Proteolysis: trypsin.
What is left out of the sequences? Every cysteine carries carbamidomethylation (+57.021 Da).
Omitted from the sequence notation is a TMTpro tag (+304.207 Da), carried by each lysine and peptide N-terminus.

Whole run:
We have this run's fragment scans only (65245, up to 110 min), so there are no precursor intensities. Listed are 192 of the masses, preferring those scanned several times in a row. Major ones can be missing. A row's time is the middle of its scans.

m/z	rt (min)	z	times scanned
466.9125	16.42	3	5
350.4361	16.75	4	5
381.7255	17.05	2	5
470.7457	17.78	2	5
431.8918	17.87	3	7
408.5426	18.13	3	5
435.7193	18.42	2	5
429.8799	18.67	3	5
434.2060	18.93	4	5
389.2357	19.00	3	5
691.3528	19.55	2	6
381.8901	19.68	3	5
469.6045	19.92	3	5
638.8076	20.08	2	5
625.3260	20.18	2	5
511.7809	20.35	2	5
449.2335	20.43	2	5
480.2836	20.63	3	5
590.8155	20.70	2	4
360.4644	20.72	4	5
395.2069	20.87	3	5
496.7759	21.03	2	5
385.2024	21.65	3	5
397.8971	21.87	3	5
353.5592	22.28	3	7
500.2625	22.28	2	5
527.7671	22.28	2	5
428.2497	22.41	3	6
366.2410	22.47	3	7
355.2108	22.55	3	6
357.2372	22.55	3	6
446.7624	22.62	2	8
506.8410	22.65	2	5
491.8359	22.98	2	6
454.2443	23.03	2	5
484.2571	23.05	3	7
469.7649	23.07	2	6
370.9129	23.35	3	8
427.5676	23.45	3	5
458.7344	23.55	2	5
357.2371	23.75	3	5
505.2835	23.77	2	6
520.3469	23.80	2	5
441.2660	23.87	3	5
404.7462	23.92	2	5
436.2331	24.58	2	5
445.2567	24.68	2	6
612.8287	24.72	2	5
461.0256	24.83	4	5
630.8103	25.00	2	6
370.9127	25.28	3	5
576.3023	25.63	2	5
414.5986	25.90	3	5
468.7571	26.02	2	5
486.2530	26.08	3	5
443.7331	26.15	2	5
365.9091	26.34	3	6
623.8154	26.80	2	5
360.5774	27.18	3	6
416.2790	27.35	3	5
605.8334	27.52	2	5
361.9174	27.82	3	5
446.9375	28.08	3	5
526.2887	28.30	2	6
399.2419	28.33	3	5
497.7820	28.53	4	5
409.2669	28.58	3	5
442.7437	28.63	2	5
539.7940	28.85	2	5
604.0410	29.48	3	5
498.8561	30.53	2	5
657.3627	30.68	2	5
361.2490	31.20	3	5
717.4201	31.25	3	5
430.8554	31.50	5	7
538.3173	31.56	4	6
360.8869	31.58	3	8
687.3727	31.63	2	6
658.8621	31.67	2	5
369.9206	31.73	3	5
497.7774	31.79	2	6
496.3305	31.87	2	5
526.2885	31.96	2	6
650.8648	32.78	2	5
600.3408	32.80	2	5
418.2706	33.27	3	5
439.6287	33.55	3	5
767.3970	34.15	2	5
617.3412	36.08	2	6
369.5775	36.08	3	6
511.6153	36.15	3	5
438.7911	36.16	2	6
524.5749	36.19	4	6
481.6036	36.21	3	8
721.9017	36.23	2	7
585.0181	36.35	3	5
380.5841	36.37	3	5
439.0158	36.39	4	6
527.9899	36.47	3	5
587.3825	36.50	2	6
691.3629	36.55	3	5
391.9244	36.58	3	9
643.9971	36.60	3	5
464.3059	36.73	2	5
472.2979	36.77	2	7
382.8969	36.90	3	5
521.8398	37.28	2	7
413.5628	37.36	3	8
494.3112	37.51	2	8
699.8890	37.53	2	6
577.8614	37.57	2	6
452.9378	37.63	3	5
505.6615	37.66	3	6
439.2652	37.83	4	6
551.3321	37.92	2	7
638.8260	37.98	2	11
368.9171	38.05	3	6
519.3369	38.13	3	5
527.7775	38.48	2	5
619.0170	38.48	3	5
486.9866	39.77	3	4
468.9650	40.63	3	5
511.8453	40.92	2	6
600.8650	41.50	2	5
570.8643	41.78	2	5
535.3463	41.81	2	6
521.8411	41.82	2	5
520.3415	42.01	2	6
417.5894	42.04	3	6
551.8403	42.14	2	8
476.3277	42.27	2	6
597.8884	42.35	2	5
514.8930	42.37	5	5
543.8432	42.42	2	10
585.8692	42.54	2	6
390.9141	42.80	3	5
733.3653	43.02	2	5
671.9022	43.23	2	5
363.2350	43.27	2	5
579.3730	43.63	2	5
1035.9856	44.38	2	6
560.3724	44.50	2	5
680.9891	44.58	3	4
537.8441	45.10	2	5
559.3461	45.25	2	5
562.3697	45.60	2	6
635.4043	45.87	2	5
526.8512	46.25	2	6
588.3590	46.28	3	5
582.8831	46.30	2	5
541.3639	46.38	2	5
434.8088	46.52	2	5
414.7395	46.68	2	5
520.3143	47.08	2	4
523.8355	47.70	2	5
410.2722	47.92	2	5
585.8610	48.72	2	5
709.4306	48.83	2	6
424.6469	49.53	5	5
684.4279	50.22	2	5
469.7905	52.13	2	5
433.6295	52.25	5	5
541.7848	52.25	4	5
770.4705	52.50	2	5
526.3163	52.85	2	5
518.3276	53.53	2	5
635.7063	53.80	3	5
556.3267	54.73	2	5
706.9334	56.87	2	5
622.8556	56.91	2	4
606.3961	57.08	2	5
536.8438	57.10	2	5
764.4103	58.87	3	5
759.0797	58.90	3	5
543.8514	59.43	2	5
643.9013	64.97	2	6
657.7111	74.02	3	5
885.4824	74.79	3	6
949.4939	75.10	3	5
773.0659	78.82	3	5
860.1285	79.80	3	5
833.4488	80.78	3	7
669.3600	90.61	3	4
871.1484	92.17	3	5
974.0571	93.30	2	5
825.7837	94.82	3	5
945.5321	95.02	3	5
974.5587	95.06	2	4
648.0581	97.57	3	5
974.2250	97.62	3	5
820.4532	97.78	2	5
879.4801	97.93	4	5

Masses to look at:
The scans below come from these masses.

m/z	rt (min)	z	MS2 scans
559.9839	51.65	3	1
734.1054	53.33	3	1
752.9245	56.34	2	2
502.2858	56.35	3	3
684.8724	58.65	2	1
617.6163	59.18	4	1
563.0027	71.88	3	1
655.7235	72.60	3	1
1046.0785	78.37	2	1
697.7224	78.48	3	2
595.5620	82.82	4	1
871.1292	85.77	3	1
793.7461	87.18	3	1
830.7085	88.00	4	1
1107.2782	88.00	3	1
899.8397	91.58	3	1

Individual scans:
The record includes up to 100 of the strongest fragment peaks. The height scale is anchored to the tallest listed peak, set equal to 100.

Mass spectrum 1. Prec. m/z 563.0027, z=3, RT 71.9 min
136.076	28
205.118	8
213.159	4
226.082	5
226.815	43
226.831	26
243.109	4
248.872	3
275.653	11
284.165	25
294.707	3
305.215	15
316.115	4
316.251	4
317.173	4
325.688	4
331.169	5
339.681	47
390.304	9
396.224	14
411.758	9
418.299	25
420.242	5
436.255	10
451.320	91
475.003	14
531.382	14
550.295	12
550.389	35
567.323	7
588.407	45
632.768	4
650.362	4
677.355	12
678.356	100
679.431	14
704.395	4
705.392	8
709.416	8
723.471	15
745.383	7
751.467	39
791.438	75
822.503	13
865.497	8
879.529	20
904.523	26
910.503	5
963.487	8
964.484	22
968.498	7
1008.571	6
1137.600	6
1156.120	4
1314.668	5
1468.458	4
Assignments: 451.320 y1 +K, 550.389 y2 +V, 679.431 y3 +E, 865.497 y5 +GE, 550.295 y7(2+) +YA, 418.299 b1 +L, 531.382 b2 +L, 588.407 b3 +G, 751.467 b4 +Y, 822.503 b5 +A, 879.529 b6 +G, 1008.571 b7 +E, 1137.600 b8 +E, 396.224 y4-NH3(2+), 390.304 a1, 723.471 a4, 316.115 int GEE, 136.076 immonium Y, 305.215 whole tag
Best hit: LLGYAGEEVK, high

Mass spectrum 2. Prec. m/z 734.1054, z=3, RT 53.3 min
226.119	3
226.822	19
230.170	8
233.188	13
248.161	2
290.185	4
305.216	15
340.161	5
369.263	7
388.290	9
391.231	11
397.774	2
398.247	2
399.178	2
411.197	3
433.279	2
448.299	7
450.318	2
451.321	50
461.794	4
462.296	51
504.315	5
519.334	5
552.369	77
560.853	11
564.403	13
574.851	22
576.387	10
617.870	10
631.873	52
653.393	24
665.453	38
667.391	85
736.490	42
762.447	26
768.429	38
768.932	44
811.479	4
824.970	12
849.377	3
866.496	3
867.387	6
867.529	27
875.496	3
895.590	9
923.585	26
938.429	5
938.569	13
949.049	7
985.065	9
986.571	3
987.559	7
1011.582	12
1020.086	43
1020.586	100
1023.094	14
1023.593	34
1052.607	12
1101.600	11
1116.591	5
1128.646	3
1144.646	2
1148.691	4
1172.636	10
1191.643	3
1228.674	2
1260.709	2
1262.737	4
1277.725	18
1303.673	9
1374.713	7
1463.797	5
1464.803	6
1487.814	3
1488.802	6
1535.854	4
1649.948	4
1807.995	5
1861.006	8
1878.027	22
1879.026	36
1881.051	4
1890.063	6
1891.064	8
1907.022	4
Assignments: 451.321 y1 +K, 552.369 y2 +T, 665.453 y3 +I, 736.490 y4 +A, 867.529 y5 +M, 938.569 y6 +A, 1052.607 y7 +N, 1277.725 y9 +PQ, 1463.797 y11 +GE, 369.263 b1(2+) +K, 397.774 b2(2+) +G, 923.585 b3 +E, 462.296 b3(2+), 1148.691 b5 +PQ, 574.851 b5(2+), 1262.737 b6 +N, 631.873 b6(2+), 667.391 b7(2+) +A, 1464.803 b8 +M, 1535.854 b9 +A, 768.429 b9(2+), 824.970 b10(2+) +I, 875.496 b11(2+) +T, 866.496 b11-H2O(2+), 895.590 a3, 226.119 int PQ, 340.161 int PQN, 411.197 int PQNA, 305.216 whole tag, 768.932 b9(2+)+i
Best hit: KGEPQNAMAITK, high

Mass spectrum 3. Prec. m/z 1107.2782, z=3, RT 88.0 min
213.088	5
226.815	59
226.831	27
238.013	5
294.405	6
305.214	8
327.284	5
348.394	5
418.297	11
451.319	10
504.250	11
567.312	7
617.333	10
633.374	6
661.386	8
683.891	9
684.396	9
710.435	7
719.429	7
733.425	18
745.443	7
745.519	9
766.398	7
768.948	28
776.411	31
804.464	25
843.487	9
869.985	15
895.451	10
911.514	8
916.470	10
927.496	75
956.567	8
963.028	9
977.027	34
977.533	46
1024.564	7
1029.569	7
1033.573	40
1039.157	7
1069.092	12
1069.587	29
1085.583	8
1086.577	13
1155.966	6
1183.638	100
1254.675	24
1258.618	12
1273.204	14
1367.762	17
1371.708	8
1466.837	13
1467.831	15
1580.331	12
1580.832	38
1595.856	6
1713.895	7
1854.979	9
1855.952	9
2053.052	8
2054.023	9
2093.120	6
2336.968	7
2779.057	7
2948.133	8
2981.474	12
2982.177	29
Assignments: 504.250 y5, 617.333 y6 +I, 916.470 y9 +GEI, 1029.569 y10 +I, 1086.577 y11 +G, 1183.638 y12 +P, 1254.675 y13 +A, 1367.762 y14 +L, 1466.837 y15 +V, 1854.979 y19, 977.533 y20(2+) +V, 418.297 b1 +L, 661.386 b3 +NE, 776.411 b4 +D, 633.374 b6(2+) +GK, 683.891 b7(2+) +T, 733.425 b8(2+) +V, 768.948 b9(2+) +A, 804.464 b10(2+) +A, 869.985 b11(2+) +M, 927.496 b12(2+) +D, 977.027 b13(2+) +V, 1033.573 b14(2+) +L, 1069.092 b15(2+) +A, 1024.564 b14-H2O(2+), 567.312 int PGIGEI, 305.214 whole tag, 684.396 b7(2+)+i, 1069.587 b15(2+)+i, 1467.831 y15+i
Best hit: LNEDGKTVAAMDVLAPGIGEIIGGSQR, high

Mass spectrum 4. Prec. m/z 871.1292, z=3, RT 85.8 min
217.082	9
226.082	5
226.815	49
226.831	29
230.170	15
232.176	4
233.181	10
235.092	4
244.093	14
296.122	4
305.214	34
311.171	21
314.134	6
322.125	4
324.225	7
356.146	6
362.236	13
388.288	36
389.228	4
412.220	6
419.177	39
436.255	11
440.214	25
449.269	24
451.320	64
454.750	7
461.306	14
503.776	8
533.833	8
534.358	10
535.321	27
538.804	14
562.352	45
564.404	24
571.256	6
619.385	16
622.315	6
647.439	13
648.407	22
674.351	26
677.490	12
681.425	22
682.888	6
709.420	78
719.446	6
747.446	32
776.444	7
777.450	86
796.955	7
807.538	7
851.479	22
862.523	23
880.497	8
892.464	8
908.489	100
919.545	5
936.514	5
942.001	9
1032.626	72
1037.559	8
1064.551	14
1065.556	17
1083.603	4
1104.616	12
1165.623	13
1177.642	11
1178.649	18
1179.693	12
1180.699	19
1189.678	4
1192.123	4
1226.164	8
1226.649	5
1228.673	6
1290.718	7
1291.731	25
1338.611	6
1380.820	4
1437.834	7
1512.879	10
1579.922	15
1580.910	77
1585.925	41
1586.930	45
Assignments: 235.092 y2 +ES, 322.125 y3 +S, 419.177 y4 +P, 851.479 y5 +K, 1037.559 y6 +W, 1165.623 y8 +GA, 436.255 b1 +M, 535.321 b2 +V, 648.407 b3 +I, 777.450 b4 +E, 908.489 b5 +M, 1104.616 b7 +PV, 217.082 y2-H2O, 880.497 a5, 296.122 int PSE-H2O, 311.171 int PVN, 314.134 int PSE, 440.214 int PVNE, 747.446 int GAWK, 305.214 whole tag
Best hit: MVIEMPVNEVGAWKPSES, high
Apparently also in the isolation window: GSLFPEELLK/2 at m/z 871.02, with 449.269 b2, 451.320 y1, 562.352 b3, 564.404 y2, 677.490 y3, 709.420 b4, 1032.626 y6, 1064.551 b7, 1177.642 b8, 1179.693 y7, 1290.718 b9

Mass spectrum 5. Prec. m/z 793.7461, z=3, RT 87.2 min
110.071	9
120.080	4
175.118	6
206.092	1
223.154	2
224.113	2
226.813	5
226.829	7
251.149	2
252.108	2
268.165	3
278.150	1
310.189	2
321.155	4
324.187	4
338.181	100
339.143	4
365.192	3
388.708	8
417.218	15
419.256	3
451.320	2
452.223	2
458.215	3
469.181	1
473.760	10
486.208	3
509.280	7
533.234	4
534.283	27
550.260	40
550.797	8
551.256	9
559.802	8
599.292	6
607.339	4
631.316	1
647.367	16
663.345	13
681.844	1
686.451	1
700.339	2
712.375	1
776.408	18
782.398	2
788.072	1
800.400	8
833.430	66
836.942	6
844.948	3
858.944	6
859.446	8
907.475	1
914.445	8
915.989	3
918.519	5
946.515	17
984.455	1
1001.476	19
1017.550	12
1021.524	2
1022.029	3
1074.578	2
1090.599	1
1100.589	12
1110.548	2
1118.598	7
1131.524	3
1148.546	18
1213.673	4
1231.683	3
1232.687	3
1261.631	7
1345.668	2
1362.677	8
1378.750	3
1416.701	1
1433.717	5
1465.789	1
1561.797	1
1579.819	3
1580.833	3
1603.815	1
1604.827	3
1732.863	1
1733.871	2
Assignments: 175.118 y1 +R, 338.181 y2 +Y, 550.260 y4 +PD, 663.345 y5 +I, 800.400 y6 +H, 914.445 y7 +N, 1001.476 y8 +S, 1148.546 y9 +F, 1261.631 y10 +L, 631.316 y10(2+), 1362.677 y11 +T, 681.844 y11(2+), 1433.717 y12 +A, 1603.815 y14 +GL, 1732.863 y15 +E, 419.256 b1 +N, 534.283 b2 +D, 647.367 b3 +I, 776.408 b4 +E, 833.430 b5 +G, 946.515 b6 +L, 1017.550 b7 +A, 1118.598 b8 +T, 1231.683 b9 +L, 1378.750 b10 +F, 1465.789 b11 +S, 1579.819 b12 +N, 858.944 b13(2+) +H, 1021.524 b16(2+) +IPD, 321.155 y2-NH3, 533.234 y4-NH3, 782.398 y6-H2O, 984.455 y8-NH3, 1131.524 y9-NH3, 1100.589 b8-H2O, 1213.673 b9-H2O, 918.519 a6, 1090.599 a8, 788.072 parent-NH3(3+), 223.154 int HI-CO, 224.113 int NH-CO, 251.149 int HI, 252.108 int NH, 339.143 int SNH, 365.192 int NHI, 452.223 int SNHI, 486.208 int FSNH, 110.071 immonium H, 120.080 immonium F, 859.446 b13(2+)+i, 1022.029 b16(2+)+i, 1232.687 b9+i, 1580.833 b12+i, 1733.871 y15+i
Best hit: NDIEGLATLFSNHIPDYR, high

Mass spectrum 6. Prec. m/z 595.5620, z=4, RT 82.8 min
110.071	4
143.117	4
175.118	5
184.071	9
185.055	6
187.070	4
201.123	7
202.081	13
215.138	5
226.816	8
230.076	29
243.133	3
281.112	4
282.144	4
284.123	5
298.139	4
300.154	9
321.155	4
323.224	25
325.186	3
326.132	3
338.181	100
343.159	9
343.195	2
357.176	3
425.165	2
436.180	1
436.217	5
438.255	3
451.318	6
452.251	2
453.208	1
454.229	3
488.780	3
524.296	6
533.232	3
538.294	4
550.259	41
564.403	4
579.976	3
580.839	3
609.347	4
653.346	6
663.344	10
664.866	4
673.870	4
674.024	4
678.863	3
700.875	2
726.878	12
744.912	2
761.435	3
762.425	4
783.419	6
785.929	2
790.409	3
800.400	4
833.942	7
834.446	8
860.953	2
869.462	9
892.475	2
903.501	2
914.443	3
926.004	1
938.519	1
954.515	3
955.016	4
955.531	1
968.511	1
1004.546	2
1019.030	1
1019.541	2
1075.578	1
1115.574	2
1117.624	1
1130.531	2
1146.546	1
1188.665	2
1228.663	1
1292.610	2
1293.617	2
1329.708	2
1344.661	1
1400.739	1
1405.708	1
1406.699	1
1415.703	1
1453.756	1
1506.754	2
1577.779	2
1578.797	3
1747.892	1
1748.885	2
The same neutral mass as scan 5, in a different charge state, but 4 min earlier. The peaks in common include that scan's y1, y2, y4, y5, y6 and y7.
Assignments: 175.118 y1 +R, 338.181 y2 +Y, 453.208 y3 +D, 550.259 y4 +P, 663.344 y5 +I, 800.400 y6 +H, 914.443 y7 +N, 321.155 y2-NH3, 436.180 y3-NH3, 533.232 y4-NH3, 1130.531 y9-H2O, 1344.661 y11-H2O, 1415.703 y12-H2O, 282.144 int IEG-H2O, 300.154 int IEG, 343.195 int GLAT, 110.071 immonium H
Best hit: NDIEGLATLFSNHIPDYR, fairly high

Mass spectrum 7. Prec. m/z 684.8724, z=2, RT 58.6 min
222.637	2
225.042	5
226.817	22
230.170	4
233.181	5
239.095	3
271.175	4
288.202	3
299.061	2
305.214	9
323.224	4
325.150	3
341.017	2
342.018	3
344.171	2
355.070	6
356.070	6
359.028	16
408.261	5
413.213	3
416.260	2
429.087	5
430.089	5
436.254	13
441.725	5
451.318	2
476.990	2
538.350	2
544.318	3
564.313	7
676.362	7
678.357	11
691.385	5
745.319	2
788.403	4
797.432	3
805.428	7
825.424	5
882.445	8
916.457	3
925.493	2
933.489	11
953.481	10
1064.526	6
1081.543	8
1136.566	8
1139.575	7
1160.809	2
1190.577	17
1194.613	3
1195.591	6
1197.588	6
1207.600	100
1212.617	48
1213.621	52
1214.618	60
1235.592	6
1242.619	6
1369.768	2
Assignments: 288.202 y2 +LR, 416.260 y3 +Q, 544.318 y5 +GA, 691.385 y6 +F, 805.428 y7 +N, 933.489 y8 +Q, 436.254 b1 +M, 564.313 b2 +Q, 678.357 b3 +N, 825.424 b4 +F, 882.445 b5 +G, 953.481 b6 +A, 1081.543 b7 +Q, 1194.613 b8 +L, 271.175 y2-NH3, 788.403 y7-NH3, 916.457 y8-NH3, 1064.526 b7-NH3, 408.261 a1, 797.432 a4, 925.493 a6, 676.362 parent-NH3(2+), 305.214 whole tag
Best hit: MQNFGAQLR, high

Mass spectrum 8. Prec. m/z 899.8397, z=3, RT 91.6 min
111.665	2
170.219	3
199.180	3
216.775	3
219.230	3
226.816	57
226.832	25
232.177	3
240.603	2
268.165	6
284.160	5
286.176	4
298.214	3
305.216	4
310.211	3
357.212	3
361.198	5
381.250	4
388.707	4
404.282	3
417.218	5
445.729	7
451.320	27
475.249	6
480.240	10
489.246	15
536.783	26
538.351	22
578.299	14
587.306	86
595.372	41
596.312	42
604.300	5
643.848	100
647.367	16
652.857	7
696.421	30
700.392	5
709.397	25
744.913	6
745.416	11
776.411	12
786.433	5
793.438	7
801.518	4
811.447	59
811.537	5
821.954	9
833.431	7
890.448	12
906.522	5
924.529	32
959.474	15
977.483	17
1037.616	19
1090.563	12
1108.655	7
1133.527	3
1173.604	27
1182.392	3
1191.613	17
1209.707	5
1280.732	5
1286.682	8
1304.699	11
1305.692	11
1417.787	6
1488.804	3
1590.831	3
Assignments: 451.320 y1 +K, 538.351 y2 +S, 595.372 y3 +G, 696.421 y4 +T, 811.447 y5 +D, 924.529 y6 +I, 1037.616 y7 +L, 1108.655 y8 +A, 1209.707 y9 +T, 1280.732 y10 +A, 647.367 b3 +NVE, 776.411 b4 +E, 833.431 b5 +G, 890.448 b6 +G, 977.483 b7 +S, 1090.563 b8 +L, 1191.613 b9 +T, 1304.699 b10 +I, 1417.787 b11 +I, 1488.804 b12 +A, 793.438 y5-H2O, 906.522 y6-H2O, 959.474 b7-H2O, 1173.604 b9-H2O, 1286.682 b10-H2O, 268.165 int IAT-H2O, 286.176 int IAT, 298.214 int IIA, 357.212 int IATA, 305.216 whole tag, 1305.692 b10+i
Best hit: NVEEGGSLTIIATALIDTGSK, high

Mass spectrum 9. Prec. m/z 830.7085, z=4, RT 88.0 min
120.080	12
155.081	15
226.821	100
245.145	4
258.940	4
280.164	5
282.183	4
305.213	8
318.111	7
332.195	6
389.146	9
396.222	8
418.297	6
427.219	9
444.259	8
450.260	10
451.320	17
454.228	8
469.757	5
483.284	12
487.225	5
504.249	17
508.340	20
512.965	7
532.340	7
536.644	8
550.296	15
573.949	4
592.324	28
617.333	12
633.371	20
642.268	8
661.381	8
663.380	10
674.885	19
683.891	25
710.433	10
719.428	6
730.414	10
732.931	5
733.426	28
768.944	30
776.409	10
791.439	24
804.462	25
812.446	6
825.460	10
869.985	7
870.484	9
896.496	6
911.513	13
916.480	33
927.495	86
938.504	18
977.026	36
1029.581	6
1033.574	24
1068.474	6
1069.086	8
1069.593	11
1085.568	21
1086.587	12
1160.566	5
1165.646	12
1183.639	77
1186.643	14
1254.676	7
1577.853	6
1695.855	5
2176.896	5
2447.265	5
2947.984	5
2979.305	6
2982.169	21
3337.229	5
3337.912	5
Same neutral mass as scan 3, at another charge and at about the same time. The peaks in common include that scan's b14(2+), b15(2+), y5, y6, y9, y11, y12 and y13.
Assignments: 504.249 y5, 617.333 y6 +I, 730.414 y7 +I, 916.480 y9 +GE, 1086.587 y11 +GI, 1183.639 y12 +P, 592.324 y12(2+), 1254.676 y13 +A, 791.439 y16(2+) +DVL, 418.297 b1 +L, 532.340 b2 +N, 661.381 b3 +E, 776.409 b4 +D, 633.371 b6(2+) +GK, 683.891 b7(2+) +T, 733.426 b8(2+) +V, 768.944 b9(2+) +A, 804.462 b10(2+) +A, 869.985 b11(2+) +M, 927.495 b12(2+) +D, 977.026 b13(2+) +V, 1033.574 b14(2+) +L, 1069.086 b15(2+) +A, 487.225 y5-NH3, 1695.855 y17-NH3, 674.885 b7-H2O(2+), 155.081 int PG, 318.111 int AMD, 389.146 int AAMD, 454.228 int PGIGE, 305.213 whole tag, 870.484 b11(2+)+i, 1069.593 b15(2+)+i
Best hit: LNEDGKTVAAMDVLAPGIGEIIGGSQR, high

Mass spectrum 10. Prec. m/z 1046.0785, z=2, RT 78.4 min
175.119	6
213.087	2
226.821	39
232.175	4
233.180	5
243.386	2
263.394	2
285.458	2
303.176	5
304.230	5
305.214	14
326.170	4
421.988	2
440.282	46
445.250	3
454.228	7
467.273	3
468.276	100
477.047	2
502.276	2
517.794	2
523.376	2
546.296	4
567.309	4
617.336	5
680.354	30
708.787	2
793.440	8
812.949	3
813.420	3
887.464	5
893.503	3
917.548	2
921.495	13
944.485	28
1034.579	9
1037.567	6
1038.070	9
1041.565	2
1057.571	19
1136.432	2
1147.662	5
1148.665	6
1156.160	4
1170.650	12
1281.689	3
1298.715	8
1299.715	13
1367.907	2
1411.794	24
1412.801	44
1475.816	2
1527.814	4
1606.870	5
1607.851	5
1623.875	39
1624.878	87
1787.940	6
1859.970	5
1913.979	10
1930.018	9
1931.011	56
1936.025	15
Assignments: 175.119 y1 +R, 303.176 y3 +GA, 445.250 y5 +AA, 546.296 y6 +T, 617.336 y7 +A, 887.464 y10 +GNV, 944.485 y11 +G, 1057.571 y12 +I, 1170.650 y13 +I, 1298.715 y14 +Q, 1411.794 y15 +L, 1623.875 y17 +PD, 468.276 b1 +Y, 680.354 b3 +PD, 793.440 b4 +L, 921.495 b5 +Q, 1034.579 b6 +I, 1147.662 b7 +I, 813.420 y9-NH3, 1281.689 y14-NH3, 440.282 a1, 893.503 a5, 1037.567 parent-NH3(2+), 213.087 int PD, 326.170 int PDL, 454.228 int PDLQ, 567.309 int PDLQI, 305.214 whole tag, 1038.070 parent-NH3(2+)+i, 1148.665 b7+i
Best hit: YPDLQIIGGNVATAAGAR, high

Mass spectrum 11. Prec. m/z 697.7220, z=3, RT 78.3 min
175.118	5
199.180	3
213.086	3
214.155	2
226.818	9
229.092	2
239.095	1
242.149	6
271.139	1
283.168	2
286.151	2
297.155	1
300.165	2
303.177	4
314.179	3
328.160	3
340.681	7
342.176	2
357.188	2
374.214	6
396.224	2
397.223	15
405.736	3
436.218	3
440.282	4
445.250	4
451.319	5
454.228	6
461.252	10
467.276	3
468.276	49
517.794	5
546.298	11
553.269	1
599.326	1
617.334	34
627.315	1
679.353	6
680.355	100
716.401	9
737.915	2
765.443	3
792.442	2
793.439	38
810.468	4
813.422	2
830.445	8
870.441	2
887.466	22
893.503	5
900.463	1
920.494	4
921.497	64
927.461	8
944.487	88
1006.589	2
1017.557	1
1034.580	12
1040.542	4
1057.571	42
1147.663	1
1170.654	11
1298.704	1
The same neutral mass as scan 10, at another charge and at about the same time. Recurring here: scan 10's y5, y6, y7, y10, y11, y12, y13 and y14.
Assignments: 175.118 y1 +R, 303.177 y3 +GA, 374.214 y4 +A, 445.250 y5 +A, 546.298 y6 +T, 617.334 y7 +A, 716.401 y8 +V, 830.445 y9 +N, 887.466 y10 +G, 944.487 y11 +G, 1057.571 y12 +I, 1170.654 y13 +I, 1298.704 y14 +Q, 468.276 b1 +Y, 680.355 b3 +PD, 793.439 b4 +L, 921.497 b5 +Q, 1034.580 b6 +I, 1147.663 b7 +I, 286.151 y3-NH3, 357.188 y4-NH3, 599.326 y7-H2O, 300.165 y7-H2O(2+), 813.422 y9-NH3, 870.441 y10-NH3, 927.461 y11-NH3, 1040.542 y12-NH3, 1017.557 b6-NH3, 440.282 a1, 765.443 a4, 893.503 a5, 1006.589 a6, 213.086 int PD, 214.155 int LQ-CO, 229.092 int GGN, 242.149 int LQ, 271.139 int GNV, 328.160 int GGNV, 342.176 int IGGN, 454.228 int PDLQ
Best hit: YPDLQIIGGNVATAAGAR, high

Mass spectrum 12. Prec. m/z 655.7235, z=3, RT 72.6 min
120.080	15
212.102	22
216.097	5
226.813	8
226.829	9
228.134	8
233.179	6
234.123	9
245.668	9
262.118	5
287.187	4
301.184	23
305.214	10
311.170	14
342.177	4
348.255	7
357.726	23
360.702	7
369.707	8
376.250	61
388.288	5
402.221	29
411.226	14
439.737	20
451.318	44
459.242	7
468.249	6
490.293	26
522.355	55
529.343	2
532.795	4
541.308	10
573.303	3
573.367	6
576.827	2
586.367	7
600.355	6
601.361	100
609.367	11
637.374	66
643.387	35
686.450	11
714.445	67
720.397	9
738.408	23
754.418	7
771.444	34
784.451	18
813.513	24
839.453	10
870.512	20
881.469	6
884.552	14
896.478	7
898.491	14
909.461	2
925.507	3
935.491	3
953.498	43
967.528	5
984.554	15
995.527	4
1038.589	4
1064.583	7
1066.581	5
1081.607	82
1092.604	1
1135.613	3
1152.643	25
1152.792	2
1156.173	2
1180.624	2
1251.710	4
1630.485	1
Assignments: 529.343 y4, 586.367 y5 +G, 643.387 y6 +G, 771.444 y7 +Q, 870.512 y8 +V, 984.554 y9 +N, 1081.607 y10 +P, 541.308 y10(2+), 1152.643 y11 +A, 576.827 y11(2+), 1251.710 y12 +V, 376.250 b1 +A, 601.361 b3 +PQ, 714.445 b4 +L, 813.513 b5 +V, 884.552 b6 +A, 754.418 y7-NH3, 967.528 y9-NH3, 1064.583 y10-NH3, 532.795 y10-NH3(2+), 1135.613 y11-NH3, 348.255 a1, 573.367 a3, 686.450 a4, 212.102 int PN, 228.134 int VQ, 311.170 int PNV, 342.177 int NVQ, 305.214 whole tag
Best hit: APQLVAPNVQGGLQLR, high

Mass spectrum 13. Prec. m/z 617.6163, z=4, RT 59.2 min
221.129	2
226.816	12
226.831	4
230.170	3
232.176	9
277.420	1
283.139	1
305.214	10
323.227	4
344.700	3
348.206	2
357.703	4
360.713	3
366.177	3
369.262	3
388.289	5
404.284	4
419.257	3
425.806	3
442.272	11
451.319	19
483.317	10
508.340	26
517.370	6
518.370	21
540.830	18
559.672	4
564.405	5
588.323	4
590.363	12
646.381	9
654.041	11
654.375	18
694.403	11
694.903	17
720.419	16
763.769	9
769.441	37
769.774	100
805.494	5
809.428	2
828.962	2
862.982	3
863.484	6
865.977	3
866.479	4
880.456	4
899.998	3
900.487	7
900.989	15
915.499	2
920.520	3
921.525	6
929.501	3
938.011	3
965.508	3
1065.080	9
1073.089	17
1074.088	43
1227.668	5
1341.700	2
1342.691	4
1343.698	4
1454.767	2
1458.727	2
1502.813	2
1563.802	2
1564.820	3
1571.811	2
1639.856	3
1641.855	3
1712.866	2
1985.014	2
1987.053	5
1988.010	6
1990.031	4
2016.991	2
Assignments: 451.319 y1 +K, 508.340 y2 +G, 720.419 y4 +PD, 360.713 y4(2+), 588.323 y8(2+), 694.403 y10(2+) +VL, 1502.813 y11 +D, 809.428 y12(2+) +D, 865.977 y13(2+) +L, 369.262 b1(2+) +K, 425.806 b2(2+) +L, 483.317 b3(2+) +D, 540.830 b4(2+) +D, 590.363 b5(2+) +V, 559.672 b9(3+), 654.041 b12(3+) +APD, 305.214 whole tag, 654.375 b12(3+)+i, 694.903 y10(2+)+i, 866.479 y13(2+)+i
Best hit: KLDDVLNNRAPDGK, high

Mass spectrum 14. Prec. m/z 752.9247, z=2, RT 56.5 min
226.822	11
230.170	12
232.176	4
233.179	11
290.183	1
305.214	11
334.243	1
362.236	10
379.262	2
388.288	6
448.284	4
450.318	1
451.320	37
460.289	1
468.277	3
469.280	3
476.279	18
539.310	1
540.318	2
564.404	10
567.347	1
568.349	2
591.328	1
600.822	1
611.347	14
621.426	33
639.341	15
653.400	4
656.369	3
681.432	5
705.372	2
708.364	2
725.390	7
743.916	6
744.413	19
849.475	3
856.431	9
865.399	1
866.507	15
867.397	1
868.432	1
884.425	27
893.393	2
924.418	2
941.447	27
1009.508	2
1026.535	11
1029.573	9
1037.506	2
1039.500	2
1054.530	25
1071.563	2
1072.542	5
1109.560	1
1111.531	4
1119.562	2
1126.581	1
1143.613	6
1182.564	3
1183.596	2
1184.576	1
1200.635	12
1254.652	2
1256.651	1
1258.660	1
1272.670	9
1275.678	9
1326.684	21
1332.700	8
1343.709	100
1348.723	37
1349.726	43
Assignments: 451.320 y1 +K, 564.404 y2 +L, 621.426 y3 +G, 866.507 y5 +NM, 1029.573 y6 +Y, 1143.613 y7 +N, 362.236 b1 +G, 476.279 b2 +N, 639.341 b3 +Y, 884.425 b5 +NM, 941.447 b6 +G, 1054.530 b7 +L, 849.475 y5-NH3, 1126.581 y7-NH3, 867.397 b5-NH3, 924.418 b6-NH3, 1037.506 b7-NH3, 334.243 a1, 448.284 a2, 611.347 a3, 856.431 a5, 1026.535 a7, 743.916 parent-H2O(2+), 744.413 parent-NH3(2+), 305.214 whole tag
Best hit: GNYNMGLK, high

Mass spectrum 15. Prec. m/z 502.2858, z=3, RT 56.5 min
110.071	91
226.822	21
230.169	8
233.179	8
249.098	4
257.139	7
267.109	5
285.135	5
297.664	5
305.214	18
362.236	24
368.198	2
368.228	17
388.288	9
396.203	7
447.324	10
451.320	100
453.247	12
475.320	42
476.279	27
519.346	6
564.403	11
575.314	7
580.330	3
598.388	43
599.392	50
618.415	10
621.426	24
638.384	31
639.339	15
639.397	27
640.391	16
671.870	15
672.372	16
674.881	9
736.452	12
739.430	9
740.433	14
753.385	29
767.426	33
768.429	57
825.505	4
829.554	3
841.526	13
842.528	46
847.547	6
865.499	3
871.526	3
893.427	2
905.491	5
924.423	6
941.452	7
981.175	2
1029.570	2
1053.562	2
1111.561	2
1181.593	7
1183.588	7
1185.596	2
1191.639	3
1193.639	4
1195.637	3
Same neutral mass as scan 14, in a different charge state and at about the same time. The peaks in common include scan 14's b1, b2, b3, b6, y1, y2, y3 and y6.
Assignments: 451.320 y1 +K, 564.403 y2 +L, 621.426 y3 +G, 1029.570 y6 +YNM, 362.236 b1 +G, 476.279 b2 +N, 639.339 b3 +Y, 753.385 b4 +N, 941.452 b6 +MG, 924.423 b6-NH3, 305.214 whole tag
Best hit: GNYNMGLK, high

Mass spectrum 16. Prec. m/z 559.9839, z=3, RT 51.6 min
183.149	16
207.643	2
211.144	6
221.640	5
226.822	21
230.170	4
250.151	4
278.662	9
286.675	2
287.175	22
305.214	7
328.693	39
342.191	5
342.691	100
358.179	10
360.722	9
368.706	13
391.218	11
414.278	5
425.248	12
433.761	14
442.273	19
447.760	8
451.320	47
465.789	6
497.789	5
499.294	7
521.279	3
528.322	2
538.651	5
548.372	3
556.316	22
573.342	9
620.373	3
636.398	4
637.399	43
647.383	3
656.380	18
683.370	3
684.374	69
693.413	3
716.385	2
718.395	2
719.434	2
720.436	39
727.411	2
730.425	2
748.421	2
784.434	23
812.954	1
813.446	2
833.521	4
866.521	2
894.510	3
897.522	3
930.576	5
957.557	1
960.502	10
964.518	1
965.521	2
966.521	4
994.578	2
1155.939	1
Assignments: 451.320 y1 +K, 637.399 y2 +W, 784.434 y3 +M[Oxidation], 897.522 y4 +I, 994.578 y5 +P, 497.789 y5(2+), 442.273 b1 +H, 221.640 b1(2+), 499.294 b2 +G, 250.151 b2(2+), 556.316 b3 +G, 278.662 b3(2+), 684.374 b4 +Q, 342.691 b4(2+), 391.218 b5(2+) +P, 894.510 b6 +I, 447.760 b6(2+), 521.279 b7(2+) +M[Oxidation], 620.373 y2-NH3, 720.436 y3-CH4SO, 833.521 y4-CH4SO, 930.576 y5-CH4SO, 465.789 y5-CH4SO(2+), 414.278 a1, 528.322 a3, 656.380 a4, 866.521 a6, 538.651 parent-CH4SO(3+), 183.149 int PI-CO, 211.144 int PI, 358.179 int PIM[Oxidation], 305.214 whole tag
Best hit: HGGQPIM[Oxidation]WK, high

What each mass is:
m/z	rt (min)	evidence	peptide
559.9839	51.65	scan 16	HGGQPIM[Oxidation]WK
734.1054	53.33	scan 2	KGEPQNAMAITK
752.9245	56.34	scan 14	GNYNMGLK
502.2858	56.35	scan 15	GNYNMGLK
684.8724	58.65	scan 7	MQNFGAQLR
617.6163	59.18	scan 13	KLDDVLNNRAPDGK
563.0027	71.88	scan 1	LLGYAGEEVK
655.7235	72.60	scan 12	APQLVAPNVQGGLQLR
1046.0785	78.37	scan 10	YPDLQIIGGNVATAAGAR
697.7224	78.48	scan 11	YPDLQIIGGNVATAAGAR
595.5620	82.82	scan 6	NDIEGLATLFSNHIPDYR
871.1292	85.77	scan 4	MVIEMPVNEVGAWKPSES
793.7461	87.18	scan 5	NDIEGLATLFSNHIPDYR
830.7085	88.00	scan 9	LNEDGKTVAAMDVLAPGIGEIIGGSQR
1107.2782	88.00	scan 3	LNEDGKTVAAMDVLAPGIGEIIGGSQR
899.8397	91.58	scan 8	NVEEGGSLTIIATALIDTGSK